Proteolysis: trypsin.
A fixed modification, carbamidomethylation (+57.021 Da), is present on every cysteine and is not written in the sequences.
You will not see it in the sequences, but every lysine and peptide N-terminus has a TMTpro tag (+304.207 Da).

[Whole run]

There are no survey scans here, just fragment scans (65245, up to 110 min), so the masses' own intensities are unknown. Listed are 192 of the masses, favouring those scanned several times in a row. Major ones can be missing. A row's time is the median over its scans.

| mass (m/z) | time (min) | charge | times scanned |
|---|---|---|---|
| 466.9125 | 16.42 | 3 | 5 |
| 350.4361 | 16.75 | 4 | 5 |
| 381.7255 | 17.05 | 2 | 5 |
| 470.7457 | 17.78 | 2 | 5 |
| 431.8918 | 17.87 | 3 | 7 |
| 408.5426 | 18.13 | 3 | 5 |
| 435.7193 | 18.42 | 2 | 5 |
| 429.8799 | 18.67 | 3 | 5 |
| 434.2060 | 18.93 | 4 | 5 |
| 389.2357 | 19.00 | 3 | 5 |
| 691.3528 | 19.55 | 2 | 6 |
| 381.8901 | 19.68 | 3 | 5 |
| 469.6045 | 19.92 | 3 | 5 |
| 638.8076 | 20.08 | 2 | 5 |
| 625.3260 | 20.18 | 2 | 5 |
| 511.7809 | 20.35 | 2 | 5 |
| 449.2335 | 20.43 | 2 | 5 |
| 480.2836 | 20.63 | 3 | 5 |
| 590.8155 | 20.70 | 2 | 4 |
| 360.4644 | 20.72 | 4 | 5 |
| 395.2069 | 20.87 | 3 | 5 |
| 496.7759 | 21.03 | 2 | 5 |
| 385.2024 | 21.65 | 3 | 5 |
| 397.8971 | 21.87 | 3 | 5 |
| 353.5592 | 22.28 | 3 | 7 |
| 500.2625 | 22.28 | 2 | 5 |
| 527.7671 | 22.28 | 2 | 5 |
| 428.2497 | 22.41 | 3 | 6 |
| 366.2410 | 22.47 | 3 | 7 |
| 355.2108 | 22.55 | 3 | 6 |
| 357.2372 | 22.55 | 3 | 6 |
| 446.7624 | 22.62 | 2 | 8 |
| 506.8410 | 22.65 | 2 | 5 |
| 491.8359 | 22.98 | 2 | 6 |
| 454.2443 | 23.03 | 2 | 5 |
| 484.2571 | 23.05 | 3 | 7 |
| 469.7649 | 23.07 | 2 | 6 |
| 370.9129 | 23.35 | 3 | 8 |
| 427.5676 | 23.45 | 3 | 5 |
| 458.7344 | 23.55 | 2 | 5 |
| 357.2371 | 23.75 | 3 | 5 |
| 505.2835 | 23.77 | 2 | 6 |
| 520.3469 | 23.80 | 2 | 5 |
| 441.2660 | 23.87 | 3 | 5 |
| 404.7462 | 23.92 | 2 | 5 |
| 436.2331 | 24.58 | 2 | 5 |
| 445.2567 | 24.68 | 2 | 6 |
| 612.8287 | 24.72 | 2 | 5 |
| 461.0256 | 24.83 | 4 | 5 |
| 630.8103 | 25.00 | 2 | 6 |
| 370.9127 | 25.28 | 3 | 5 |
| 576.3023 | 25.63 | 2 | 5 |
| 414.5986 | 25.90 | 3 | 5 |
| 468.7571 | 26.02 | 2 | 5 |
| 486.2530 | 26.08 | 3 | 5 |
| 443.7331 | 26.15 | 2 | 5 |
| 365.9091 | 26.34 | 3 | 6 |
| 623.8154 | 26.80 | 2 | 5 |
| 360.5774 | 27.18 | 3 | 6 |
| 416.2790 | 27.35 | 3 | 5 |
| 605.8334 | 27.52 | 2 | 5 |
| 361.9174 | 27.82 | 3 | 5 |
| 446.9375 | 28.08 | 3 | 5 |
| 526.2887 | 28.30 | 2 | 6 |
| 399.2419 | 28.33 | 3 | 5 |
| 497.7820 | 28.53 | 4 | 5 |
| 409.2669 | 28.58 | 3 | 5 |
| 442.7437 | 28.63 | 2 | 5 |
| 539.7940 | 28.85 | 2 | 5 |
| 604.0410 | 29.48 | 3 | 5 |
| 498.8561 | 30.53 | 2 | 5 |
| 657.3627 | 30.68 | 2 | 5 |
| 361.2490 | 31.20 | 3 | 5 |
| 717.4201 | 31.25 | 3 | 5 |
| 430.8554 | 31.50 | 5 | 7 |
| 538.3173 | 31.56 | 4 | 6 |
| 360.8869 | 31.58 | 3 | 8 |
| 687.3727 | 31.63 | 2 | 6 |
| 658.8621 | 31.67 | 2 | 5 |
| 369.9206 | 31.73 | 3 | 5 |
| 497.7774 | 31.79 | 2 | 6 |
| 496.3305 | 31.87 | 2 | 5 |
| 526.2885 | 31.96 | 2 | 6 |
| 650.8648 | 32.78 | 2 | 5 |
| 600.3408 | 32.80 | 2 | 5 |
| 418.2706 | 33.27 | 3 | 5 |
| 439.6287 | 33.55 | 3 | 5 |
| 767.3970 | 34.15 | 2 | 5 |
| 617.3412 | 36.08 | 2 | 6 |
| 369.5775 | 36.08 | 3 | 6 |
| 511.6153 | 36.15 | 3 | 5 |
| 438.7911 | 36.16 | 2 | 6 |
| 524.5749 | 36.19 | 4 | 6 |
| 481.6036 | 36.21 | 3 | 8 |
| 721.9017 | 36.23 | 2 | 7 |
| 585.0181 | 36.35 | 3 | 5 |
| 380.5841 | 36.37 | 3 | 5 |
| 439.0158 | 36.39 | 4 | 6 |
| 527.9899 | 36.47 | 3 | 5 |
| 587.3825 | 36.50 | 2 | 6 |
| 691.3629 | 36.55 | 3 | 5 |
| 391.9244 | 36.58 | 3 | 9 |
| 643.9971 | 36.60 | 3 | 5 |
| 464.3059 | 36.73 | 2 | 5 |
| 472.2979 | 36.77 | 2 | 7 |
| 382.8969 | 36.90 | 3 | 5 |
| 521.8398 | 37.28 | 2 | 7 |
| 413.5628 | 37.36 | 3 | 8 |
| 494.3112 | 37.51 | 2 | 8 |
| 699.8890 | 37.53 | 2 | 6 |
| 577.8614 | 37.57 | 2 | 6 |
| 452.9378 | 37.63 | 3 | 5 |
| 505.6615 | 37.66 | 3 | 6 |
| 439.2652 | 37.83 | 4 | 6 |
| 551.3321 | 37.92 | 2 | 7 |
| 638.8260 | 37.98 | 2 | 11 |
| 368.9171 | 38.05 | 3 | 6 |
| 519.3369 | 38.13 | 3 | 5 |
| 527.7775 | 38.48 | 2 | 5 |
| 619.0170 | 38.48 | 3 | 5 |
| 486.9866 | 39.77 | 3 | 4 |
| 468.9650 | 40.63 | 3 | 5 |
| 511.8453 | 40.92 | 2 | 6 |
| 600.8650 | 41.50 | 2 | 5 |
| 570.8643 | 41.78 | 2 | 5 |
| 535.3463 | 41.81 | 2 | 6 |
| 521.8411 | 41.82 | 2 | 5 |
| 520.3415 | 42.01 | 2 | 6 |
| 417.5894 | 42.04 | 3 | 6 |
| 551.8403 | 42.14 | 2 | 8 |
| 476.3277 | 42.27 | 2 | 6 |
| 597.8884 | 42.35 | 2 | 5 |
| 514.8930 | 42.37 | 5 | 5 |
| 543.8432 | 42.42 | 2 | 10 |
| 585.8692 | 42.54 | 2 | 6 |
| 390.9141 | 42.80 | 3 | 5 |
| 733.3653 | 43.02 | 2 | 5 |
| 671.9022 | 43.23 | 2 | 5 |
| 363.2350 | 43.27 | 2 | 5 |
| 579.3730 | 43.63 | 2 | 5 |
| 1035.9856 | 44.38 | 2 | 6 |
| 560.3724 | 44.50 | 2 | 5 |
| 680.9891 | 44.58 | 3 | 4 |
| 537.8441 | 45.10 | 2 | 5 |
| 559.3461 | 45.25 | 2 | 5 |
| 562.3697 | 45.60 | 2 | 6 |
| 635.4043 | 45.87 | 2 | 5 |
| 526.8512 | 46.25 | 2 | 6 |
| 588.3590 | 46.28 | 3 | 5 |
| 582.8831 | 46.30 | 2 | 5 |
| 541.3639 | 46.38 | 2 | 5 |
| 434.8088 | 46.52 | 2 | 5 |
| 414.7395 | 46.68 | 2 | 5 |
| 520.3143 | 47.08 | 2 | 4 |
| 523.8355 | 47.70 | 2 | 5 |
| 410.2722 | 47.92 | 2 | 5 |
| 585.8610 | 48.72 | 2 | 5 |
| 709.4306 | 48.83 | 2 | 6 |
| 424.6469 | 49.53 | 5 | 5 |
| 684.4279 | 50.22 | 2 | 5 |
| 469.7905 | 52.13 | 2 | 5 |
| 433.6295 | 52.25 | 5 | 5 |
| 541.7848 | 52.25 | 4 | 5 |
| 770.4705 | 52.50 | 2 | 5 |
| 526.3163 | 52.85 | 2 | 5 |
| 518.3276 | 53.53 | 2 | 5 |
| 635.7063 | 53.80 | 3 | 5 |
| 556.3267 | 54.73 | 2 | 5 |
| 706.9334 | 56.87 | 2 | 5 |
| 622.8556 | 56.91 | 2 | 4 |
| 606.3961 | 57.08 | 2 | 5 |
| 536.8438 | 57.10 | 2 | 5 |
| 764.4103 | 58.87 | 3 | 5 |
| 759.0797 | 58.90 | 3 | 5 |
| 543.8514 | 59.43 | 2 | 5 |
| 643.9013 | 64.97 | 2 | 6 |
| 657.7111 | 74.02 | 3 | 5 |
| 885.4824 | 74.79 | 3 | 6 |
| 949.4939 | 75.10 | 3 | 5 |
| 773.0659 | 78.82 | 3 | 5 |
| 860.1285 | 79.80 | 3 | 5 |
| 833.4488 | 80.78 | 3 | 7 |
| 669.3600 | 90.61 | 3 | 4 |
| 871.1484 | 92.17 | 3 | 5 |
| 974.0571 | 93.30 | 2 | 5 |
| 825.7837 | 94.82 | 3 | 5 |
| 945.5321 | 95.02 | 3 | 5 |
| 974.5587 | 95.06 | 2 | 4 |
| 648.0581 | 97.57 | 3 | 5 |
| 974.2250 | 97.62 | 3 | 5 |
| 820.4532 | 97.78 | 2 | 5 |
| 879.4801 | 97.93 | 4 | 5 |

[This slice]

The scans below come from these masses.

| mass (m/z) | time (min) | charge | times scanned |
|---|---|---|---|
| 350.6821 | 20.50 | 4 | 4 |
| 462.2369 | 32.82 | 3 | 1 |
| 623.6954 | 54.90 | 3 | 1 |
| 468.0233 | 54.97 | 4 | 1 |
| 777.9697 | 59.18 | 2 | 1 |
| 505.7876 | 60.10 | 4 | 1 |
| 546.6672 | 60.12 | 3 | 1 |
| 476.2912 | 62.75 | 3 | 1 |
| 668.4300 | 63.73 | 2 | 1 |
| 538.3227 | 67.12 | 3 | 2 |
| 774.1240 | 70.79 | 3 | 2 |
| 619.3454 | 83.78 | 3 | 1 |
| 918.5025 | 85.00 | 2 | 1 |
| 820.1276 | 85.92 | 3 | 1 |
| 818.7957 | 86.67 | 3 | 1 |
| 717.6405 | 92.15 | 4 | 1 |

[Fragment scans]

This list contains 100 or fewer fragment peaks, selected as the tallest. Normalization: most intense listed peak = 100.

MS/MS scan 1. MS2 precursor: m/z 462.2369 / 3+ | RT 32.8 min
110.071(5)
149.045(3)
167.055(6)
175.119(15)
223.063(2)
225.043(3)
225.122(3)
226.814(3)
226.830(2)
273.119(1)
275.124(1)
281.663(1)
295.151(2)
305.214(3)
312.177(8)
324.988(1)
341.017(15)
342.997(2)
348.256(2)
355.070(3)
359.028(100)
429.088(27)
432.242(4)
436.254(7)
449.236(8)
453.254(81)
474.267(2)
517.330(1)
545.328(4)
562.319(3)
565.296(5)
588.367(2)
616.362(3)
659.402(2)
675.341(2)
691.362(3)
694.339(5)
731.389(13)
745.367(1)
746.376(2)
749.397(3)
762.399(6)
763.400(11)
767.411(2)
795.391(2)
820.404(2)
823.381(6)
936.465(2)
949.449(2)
Assignment: MEQ[Deamidated]ELHHR (prob. 99%)
Interpreted peaks:
  110.071 immonium H
  175.119 y1
  225.122 y3^2
  281.663 y4^2
  295.151 y2-NH3
  305.214 cleaved tag
  312.177 y2
  436.254 b1
  449.236 y3
  562.319 y4
  565.296 b2
  691.362 y5
  694.339 b3
  795.391 a4
  820.404 y6
  823.381 b4
  936.465 b5
  949.449 y7

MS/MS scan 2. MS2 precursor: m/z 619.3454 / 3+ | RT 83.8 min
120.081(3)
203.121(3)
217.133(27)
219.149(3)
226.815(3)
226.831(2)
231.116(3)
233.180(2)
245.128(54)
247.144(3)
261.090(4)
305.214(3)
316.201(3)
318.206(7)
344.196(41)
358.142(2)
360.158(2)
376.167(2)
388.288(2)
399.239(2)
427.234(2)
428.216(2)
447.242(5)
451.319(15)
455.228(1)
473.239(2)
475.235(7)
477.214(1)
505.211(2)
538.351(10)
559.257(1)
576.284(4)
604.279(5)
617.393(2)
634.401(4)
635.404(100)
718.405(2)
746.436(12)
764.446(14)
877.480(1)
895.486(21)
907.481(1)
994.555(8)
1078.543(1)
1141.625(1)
Assignment: no reliable match

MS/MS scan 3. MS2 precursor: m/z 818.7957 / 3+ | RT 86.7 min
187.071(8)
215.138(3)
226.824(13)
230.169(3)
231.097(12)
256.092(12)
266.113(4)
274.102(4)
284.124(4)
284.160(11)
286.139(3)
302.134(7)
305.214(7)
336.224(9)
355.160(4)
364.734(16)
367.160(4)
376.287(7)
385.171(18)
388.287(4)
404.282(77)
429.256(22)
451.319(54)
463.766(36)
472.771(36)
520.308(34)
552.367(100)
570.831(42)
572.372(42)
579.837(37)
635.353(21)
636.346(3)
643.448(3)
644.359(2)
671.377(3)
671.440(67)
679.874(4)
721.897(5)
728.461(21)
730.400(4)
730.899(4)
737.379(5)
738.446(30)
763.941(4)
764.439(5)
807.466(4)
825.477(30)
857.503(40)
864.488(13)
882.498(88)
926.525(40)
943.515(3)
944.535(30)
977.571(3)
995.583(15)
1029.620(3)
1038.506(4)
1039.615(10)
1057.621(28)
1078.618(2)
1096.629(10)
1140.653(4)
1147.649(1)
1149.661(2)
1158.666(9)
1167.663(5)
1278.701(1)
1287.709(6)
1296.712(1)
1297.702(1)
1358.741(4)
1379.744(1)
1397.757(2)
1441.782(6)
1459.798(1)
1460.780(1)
Assignment: VPAVGESITEATIGSWTK (prob. 99%)
Interpreted peaks:
  187.071 internal GE
  215.138 internal IT
  231.097 internal TE
  256.092 internal GES-H2O
  274.102 internal GES
  284.124 internal TEA-H2O
  286.139 internal VGE
  302.134 internal TEA
  305.214 cleaved tag
  376.287 a1
  404.282 b1
  451.319 y1
  552.367 y2
  572.372 b3
  643.448 a4
  671.440 b4
  728.461 b5
  738.446 y3
  807.466 y4-H2O
  825.477 y4
  857.503 b6
  864.488 y5-H2O
  882.498 y5
  926.525 b7-H2O
  944.535 b7
  977.571 y6-H2O
  995.583 y6
  1029.620 a8
  1039.615 b8-H2O
  1057.621 b8
  1078.618 y7-H2O
  1096.629 y7
  1140.653 b9-H2O
  1149.661 y8-H2O
  1158.666 b9
  1167.663 y8
  1278.701 y9-H2O
  1287.709 b10
  1296.712 y9
  1358.741 b11
  1379.744 y10-H2O
  1397.757 y10
  1441.782 b12-H2O
  1459.798 b12

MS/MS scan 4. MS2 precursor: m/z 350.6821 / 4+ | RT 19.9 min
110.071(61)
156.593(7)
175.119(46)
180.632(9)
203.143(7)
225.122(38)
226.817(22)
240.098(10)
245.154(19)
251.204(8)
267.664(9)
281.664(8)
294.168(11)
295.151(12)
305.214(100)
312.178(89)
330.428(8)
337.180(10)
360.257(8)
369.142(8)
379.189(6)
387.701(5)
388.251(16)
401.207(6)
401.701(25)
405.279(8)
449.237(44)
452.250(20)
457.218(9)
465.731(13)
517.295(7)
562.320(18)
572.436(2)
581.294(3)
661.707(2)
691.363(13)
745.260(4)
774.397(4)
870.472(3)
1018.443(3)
Relative to scan 1, the neutral mass is about 15.01 Da heavier. Shared peaks include scan 1's y1, y2, y3, y3^2, y4, y4^2 and y5.
Assignment: M[Oxidation]EQELHHR (prob. 99%)
Interpreted peaks:
  110.071 immonium H
  156.593 y2^2
  175.119 y1
  225.122 y3^2
  281.664 y4^2
  294.168 y2-H2O
  295.151 y2-NH3
  305.214 cleaved tag
  312.178 y2
  337.180 y5-H2O^2
  401.207 y6-H2O^2
  401.701 y6-NH3^2
  449.237 y3
  452.250 b1
  465.731 y7-H2O^2
  517.295 b2-CH4SO
  562.320 y4
  581.294 b2
  691.363 y5
  774.397 b4-CH4SO

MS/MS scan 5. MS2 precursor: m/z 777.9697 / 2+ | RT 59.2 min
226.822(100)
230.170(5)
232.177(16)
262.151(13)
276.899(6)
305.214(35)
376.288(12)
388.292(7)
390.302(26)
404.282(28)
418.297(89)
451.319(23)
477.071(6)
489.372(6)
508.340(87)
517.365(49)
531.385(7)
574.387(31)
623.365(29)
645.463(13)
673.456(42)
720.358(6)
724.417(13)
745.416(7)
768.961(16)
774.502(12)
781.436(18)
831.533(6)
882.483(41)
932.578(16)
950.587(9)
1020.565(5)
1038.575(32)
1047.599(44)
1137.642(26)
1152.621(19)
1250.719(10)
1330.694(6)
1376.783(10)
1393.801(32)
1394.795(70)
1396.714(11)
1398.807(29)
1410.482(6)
Assignment: LVGVTGTN[Deamidated]GK (prob. 99%)
Interpreted peaks:
  305.214 cleaved tag
  390.302 a1
  418.297 b1
  451.319 y1
  489.372 a2
  508.340 y2
  517.365 b2
  574.387 b3
  623.365 y3
  645.463 a4
  673.456 b4
  724.417 y4
  768.961 parent-H2O^2
  774.502 b5
  781.436 y5
  882.483 y6
  932.578 b7
  1020.565 y8-H2O
  1038.575 y8
  1047.599 b8
  1137.642 y9

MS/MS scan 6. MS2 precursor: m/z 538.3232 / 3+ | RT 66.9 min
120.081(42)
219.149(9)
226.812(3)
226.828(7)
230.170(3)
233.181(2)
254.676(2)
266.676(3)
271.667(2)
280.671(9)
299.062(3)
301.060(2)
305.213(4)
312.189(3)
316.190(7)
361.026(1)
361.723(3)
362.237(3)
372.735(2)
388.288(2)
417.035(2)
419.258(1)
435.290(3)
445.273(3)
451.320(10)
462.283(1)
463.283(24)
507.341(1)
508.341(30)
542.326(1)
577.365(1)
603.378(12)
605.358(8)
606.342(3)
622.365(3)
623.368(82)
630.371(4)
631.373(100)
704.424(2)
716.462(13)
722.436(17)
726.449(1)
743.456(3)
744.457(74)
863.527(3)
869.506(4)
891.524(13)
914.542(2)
Assignment: GTPAIFVN[Deamidated]GK (prob. 99%)
Interpreted peaks:
  120.081 immonium F
  254.676 y2^2
  305.213 cleaved tag
  312.189 y3^2
  361.723 y4^2
  362.237 b1
  435.290 a2
  445.273 b2-H2O
  451.320 y1
  463.283 b2
  508.341 y2
  542.326 b3-H2O
  603.378 a4
  605.358 y3-H2O
  606.342 y3-NH3
  623.368 y3
  631.373 b4
  704.424 y4-H2O
  716.462 a5
  722.436 y4
  726.449 b5-H2O
  744.457 b5
  863.527 a6
  869.506 y5
  891.524 b6

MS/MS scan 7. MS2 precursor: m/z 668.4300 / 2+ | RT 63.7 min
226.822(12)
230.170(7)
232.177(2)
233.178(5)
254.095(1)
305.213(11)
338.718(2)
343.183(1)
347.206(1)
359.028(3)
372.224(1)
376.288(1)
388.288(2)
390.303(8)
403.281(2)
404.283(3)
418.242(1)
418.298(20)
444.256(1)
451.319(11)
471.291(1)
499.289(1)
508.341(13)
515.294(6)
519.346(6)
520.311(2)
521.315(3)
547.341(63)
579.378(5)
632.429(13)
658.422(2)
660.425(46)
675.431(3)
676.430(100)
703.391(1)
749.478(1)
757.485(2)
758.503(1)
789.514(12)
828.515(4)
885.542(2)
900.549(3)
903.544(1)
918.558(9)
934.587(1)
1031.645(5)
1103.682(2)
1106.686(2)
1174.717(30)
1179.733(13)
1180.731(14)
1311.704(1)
Assignment: LQ[Deamidated]IPAGK (prob. 99%)
Interpreted peaks:
  305.213 cleaved tag
  338.718 y4^2
  390.303 a1
  418.298 b1
  451.319 y1
  508.341 y2
  519.346 a2
  547.341 b2
  579.378 y3
  632.429 a3
  658.422 y4-H2O
  660.425 b3
  676.430 y4
  789.514 y5
  828.515 b5
  885.542 b6
  918.558 y6

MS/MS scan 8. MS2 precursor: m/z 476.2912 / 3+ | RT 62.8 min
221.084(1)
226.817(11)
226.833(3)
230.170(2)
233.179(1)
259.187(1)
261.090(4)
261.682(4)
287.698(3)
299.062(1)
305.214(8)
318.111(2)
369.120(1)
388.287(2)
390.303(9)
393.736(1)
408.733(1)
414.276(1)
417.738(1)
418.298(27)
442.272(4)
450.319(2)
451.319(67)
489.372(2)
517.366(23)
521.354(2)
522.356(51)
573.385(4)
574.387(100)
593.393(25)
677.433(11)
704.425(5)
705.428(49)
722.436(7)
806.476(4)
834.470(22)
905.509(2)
Assignment: LVGMEAAK (prob. 99%)
Interpreted peaks:
  261.090 internal ME
  261.682 y2^2
  305.214 cleaved tag
  318.111 internal GME
  390.303 a1
  418.298 b1
  451.319 y1
  489.372 a2
  517.366 b2
  522.356 y2
  574.387 b3
  593.393 y3
  677.433 a4
  704.425 y4-H2O
  705.428 b4
  722.436 y4
  806.476 a5
  834.470 b5
  905.509 b6

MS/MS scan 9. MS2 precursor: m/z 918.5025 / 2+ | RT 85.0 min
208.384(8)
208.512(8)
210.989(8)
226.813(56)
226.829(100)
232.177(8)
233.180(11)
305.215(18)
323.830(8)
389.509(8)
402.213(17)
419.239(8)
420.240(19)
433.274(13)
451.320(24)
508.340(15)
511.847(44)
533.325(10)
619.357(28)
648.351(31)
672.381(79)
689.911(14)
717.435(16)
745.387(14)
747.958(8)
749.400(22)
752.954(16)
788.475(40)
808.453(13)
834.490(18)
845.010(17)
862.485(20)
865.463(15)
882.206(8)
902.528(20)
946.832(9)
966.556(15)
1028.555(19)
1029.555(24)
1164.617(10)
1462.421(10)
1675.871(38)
Assignment: QFLDGIADGPVPFR (prob. 90%)
Interpreted peaks:
  305.215 cleaved tag
  402.213 y3-NH3
  419.239 y3
  433.274 b1
  672.381 y6
  808.453 b4
  865.463 b5
  1028.555 y10
  1029.555 y10 iso1
  1164.617 b8

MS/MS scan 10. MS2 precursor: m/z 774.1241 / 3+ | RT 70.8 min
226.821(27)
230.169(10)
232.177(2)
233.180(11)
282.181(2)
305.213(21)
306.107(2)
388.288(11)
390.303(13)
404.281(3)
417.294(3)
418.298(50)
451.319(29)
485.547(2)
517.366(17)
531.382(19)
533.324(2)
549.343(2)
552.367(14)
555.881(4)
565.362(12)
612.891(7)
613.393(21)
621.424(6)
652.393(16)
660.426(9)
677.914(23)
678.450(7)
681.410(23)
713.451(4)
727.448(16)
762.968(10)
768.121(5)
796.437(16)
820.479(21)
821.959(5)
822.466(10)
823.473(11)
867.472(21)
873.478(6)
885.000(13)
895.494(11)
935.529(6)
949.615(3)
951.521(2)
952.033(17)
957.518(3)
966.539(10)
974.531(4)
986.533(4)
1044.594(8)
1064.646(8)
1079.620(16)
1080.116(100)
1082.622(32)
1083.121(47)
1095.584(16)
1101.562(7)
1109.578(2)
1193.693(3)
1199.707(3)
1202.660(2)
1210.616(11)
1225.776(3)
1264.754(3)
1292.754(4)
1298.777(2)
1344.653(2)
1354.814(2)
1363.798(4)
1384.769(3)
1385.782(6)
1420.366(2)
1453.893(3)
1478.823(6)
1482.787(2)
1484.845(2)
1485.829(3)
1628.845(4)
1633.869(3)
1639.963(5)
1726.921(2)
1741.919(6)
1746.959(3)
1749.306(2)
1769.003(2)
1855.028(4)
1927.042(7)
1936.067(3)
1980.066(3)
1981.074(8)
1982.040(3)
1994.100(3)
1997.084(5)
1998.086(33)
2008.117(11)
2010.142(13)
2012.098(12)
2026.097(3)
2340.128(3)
Assignment: IIFKDEVADETK (prob. 99%)
Interpreted peaks:
  305.213 cleaved tag
  390.303 a1
  418.298 b1
  451.319 y1
  531.382 b2
  552.367 y2
  555.881 b4^2
  613.393 b5^2
  677.914 b6^2
  678.450 b3
  681.410 y3
  727.448 b7^2
  762.968 b8^2
  768.121 parent-H2O^3
  796.437 y4
  820.479 b9^2
  821.959 y9^2
  822.466 y9^2 iso1
  867.472 y5
  885.000 b10^2
  895.494 y10^2
  935.529 b11^2
  952.033 y11^2
  966.539 y6
  1095.584 y7
  1210.616 y8
  1225.776 b5
  1354.814 b6
  1453.893 b7
  1639.963 b9
  1769.003 b10

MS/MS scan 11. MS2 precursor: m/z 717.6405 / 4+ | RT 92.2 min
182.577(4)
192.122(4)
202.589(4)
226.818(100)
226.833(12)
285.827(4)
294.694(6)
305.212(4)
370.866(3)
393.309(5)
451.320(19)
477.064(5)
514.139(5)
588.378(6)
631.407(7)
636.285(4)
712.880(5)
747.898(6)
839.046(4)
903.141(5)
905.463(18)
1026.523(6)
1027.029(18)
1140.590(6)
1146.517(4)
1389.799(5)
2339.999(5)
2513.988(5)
Assignment: unknown

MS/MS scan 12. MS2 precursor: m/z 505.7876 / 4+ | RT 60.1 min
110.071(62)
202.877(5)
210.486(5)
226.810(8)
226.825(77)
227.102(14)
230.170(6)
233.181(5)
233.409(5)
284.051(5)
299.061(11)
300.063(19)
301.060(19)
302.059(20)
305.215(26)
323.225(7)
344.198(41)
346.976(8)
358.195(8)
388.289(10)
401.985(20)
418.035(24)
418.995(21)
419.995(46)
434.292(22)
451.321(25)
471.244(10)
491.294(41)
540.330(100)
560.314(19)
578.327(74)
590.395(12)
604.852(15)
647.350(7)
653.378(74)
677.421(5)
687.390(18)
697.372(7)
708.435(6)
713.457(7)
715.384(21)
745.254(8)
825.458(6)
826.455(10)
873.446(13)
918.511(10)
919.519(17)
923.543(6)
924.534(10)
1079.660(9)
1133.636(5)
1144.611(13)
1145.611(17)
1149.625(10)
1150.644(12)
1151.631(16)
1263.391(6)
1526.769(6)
Assignment: WSHPEPDFIRK (prob. 99%)
Interpreted peaks:
  110.071 immonium H
  227.102 internal PE
  305.215 cleaved tag
  358.195 b3^2
  434.292 y4^2
  451.321 y1
  471.244 b5^2
  491.294 b1
  540.330 y6^2
  560.314 b2-H2O
  578.327 b2
  590.395 y2-NH3
  604.852 y7^2
  653.378 y8^2
  687.390 a3
  697.372 b3-H2O
  715.384 b3
  1079.660 y6

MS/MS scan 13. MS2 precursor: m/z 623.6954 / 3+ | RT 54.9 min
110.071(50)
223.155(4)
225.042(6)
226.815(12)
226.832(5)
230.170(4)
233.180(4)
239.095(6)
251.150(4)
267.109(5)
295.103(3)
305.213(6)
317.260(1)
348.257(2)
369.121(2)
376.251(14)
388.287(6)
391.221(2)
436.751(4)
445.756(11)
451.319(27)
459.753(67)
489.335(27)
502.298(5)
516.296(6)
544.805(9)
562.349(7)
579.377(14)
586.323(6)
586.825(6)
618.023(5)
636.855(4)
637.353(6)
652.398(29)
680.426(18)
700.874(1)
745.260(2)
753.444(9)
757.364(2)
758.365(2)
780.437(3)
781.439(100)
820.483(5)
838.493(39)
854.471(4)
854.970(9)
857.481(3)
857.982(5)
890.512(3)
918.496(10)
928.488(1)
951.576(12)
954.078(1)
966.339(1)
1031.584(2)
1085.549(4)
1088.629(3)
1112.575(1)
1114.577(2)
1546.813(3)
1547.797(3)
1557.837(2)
Assignment: ALYEHLGTTQK (prob. 99%)
Interpreted peaks:
  110.071 immonium H
  223.155 internal HL-CO
  251.150 internal HL
  267.109 internal EH
  305.213 cleaved tag
  348.257 a1
  376.251 b1
  451.319 y1
  459.753 b5^2
  489.335 b2
  516.296 b6^2
  544.805 b7^2
  562.349 y2-NH3
  579.377 y2
  586.323 b8-H2O^2
  586.825 b8-H2O^2 iso1
  618.023 parent-NH3^3
  652.398 b3
  680.426 y3
  700.874 b10-H2O^2
  753.444 a4
  781.439 b4
  820.483 y5-H2O
  838.493 y5
  918.496 b5
  951.576 y6
  1031.584 b6
  1088.629 y7

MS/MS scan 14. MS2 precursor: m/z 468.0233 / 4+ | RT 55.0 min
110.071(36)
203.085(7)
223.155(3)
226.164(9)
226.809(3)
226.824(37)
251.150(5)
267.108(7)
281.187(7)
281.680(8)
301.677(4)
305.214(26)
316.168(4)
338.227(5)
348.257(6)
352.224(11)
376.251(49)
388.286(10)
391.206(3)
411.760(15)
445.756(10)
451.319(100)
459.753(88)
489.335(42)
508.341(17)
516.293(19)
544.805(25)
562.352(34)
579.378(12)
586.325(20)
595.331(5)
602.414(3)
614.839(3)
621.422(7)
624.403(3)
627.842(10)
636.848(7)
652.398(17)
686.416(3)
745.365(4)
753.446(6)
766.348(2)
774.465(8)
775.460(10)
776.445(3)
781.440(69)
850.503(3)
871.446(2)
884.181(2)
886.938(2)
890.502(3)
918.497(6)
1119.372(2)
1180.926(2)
Same neutral mass as scan 13, at another charge and at about the same time. Recurring here: scan 13's b3, b4, b5, b5^2, b6^2, b7^2, y1 and y2.
Assignment: ALYEHLGTTQK (prob. 99%)
Interpreted peaks:
  110.071 immonium H
  223.155 internal HL-CO
  226.164 y1^2
  251.150 internal HL
  267.108 internal EH
  281.680 y2-NH3^2
  305.214 cleaved tag
  348.257 a1
  376.251 b1
  451.319 y1
  459.753 b5^2
  489.335 b2
  516.293 b6^2
  544.805 b7^2
  562.352 y2-NH3
  579.378 y2
  586.325 b8-H2O^2
  595.331 b8^2
  624.403 a3
  636.848 b9-H2O^2
  652.398 b3
  753.446 a4
  781.440 b4
  890.502 a5
  918.497 b5

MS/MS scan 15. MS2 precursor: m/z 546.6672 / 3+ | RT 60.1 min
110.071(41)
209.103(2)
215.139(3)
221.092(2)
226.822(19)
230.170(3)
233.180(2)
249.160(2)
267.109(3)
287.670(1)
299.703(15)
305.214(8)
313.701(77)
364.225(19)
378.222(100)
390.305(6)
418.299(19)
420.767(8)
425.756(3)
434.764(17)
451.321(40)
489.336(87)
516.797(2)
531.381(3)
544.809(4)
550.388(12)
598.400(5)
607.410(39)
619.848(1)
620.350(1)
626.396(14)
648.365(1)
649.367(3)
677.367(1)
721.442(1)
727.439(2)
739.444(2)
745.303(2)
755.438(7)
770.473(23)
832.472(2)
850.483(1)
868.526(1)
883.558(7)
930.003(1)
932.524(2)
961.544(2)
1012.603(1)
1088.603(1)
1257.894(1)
Assignment: IAHELYGVK (prob. 99%)
Interpreted peaks:
  110.071 immonium H
  209.103 internal AH
  221.092 internal YG
  267.109 internal HE
  305.214 cleaved tag
  313.701 b3^2
  378.222 b4^2
  390.305 a1
  418.299 b1
  425.756 b5-H2O^2
  434.764 b5^2
  451.321 y1
  489.336 b2
  544.809 b7^2
  550.388 y2
  598.400 a3
  607.410 y3
  626.396 b3
  727.439 a4
  755.438 b4
  770.473 y4
  868.526 b5
  883.558 y5
  1012.603 y6
  1088.603 b7

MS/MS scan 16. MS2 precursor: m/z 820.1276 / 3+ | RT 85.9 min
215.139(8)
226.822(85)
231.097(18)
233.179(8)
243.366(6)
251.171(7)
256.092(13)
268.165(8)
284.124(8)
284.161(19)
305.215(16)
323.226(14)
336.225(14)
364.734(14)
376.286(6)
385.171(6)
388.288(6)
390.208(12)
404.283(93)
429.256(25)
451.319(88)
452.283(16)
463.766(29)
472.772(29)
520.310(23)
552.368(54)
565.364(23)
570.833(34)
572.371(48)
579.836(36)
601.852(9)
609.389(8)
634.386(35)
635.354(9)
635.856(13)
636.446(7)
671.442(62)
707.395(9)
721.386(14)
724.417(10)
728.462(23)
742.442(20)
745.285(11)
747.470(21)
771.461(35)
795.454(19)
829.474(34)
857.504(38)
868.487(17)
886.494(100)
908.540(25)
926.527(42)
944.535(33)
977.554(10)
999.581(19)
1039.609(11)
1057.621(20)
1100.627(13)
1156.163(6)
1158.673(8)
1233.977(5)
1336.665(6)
Against scan 3, this peptide measures about 4.00 Da heavier. Shared peaks include scan 3's b4, b5, b6, b7, b8, b9, y1 and y2. Moved by the same mass: scan 3's y3 to 742.442, y4 to 829.474, y5 to 886.494, y6 to 999.581, y7 to 1100.627.
Assignment: VPAVGESITEATIGSW[Trp->Kynurenin]TK (prob. 90%)
Interpreted peaks:
  215.139 internal IT
  231.097 internal TE
  268.165 internal PAV
  305.215 cleaved tag
  376.286 a1
  404.283 b1
  451.319 y1
  552.368 y2
  572.371 b3
  671.442 b4
  728.462 b5
  742.442 y3
  829.474 y4
  857.504 b6
  868.487 y5-H2O
  886.494 y5
  926.527 b7-H2O
  944.535 b7
  999.581 y6
  1039.609 b8-H2O
  1057.621 b8
  1100.627 y7
  1158.673 b9

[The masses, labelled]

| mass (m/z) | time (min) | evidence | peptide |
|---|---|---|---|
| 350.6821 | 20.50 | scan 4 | M[Oxidation]EQELHHR |
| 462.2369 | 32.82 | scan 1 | MEQ[Deamidated]ELHHR |
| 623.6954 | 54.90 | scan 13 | ALYEHLGTTQK |
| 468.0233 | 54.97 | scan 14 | ALYEHLGTTQK |
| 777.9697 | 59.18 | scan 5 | LVGVTGTN[Deamidated]GK |
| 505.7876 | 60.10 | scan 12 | WSHPEPDFIRK |
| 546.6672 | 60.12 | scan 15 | IAHELYGVK |
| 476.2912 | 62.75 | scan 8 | LVGMEAAK |
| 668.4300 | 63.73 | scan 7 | LQ[Deamidated]IPAGK |
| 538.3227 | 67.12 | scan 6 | GTPAIFVN[Deamidated]GK |
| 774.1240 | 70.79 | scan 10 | IIFKDEVADETK |
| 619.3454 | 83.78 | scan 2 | no label |
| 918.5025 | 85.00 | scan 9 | QFLDGIADGPVPFR |
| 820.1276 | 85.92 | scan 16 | VPAVGESITEATIGSW[Trp->Kynurenin]TK |
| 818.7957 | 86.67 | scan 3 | VPAVGESITEATIGSWTK |
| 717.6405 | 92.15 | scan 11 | no label |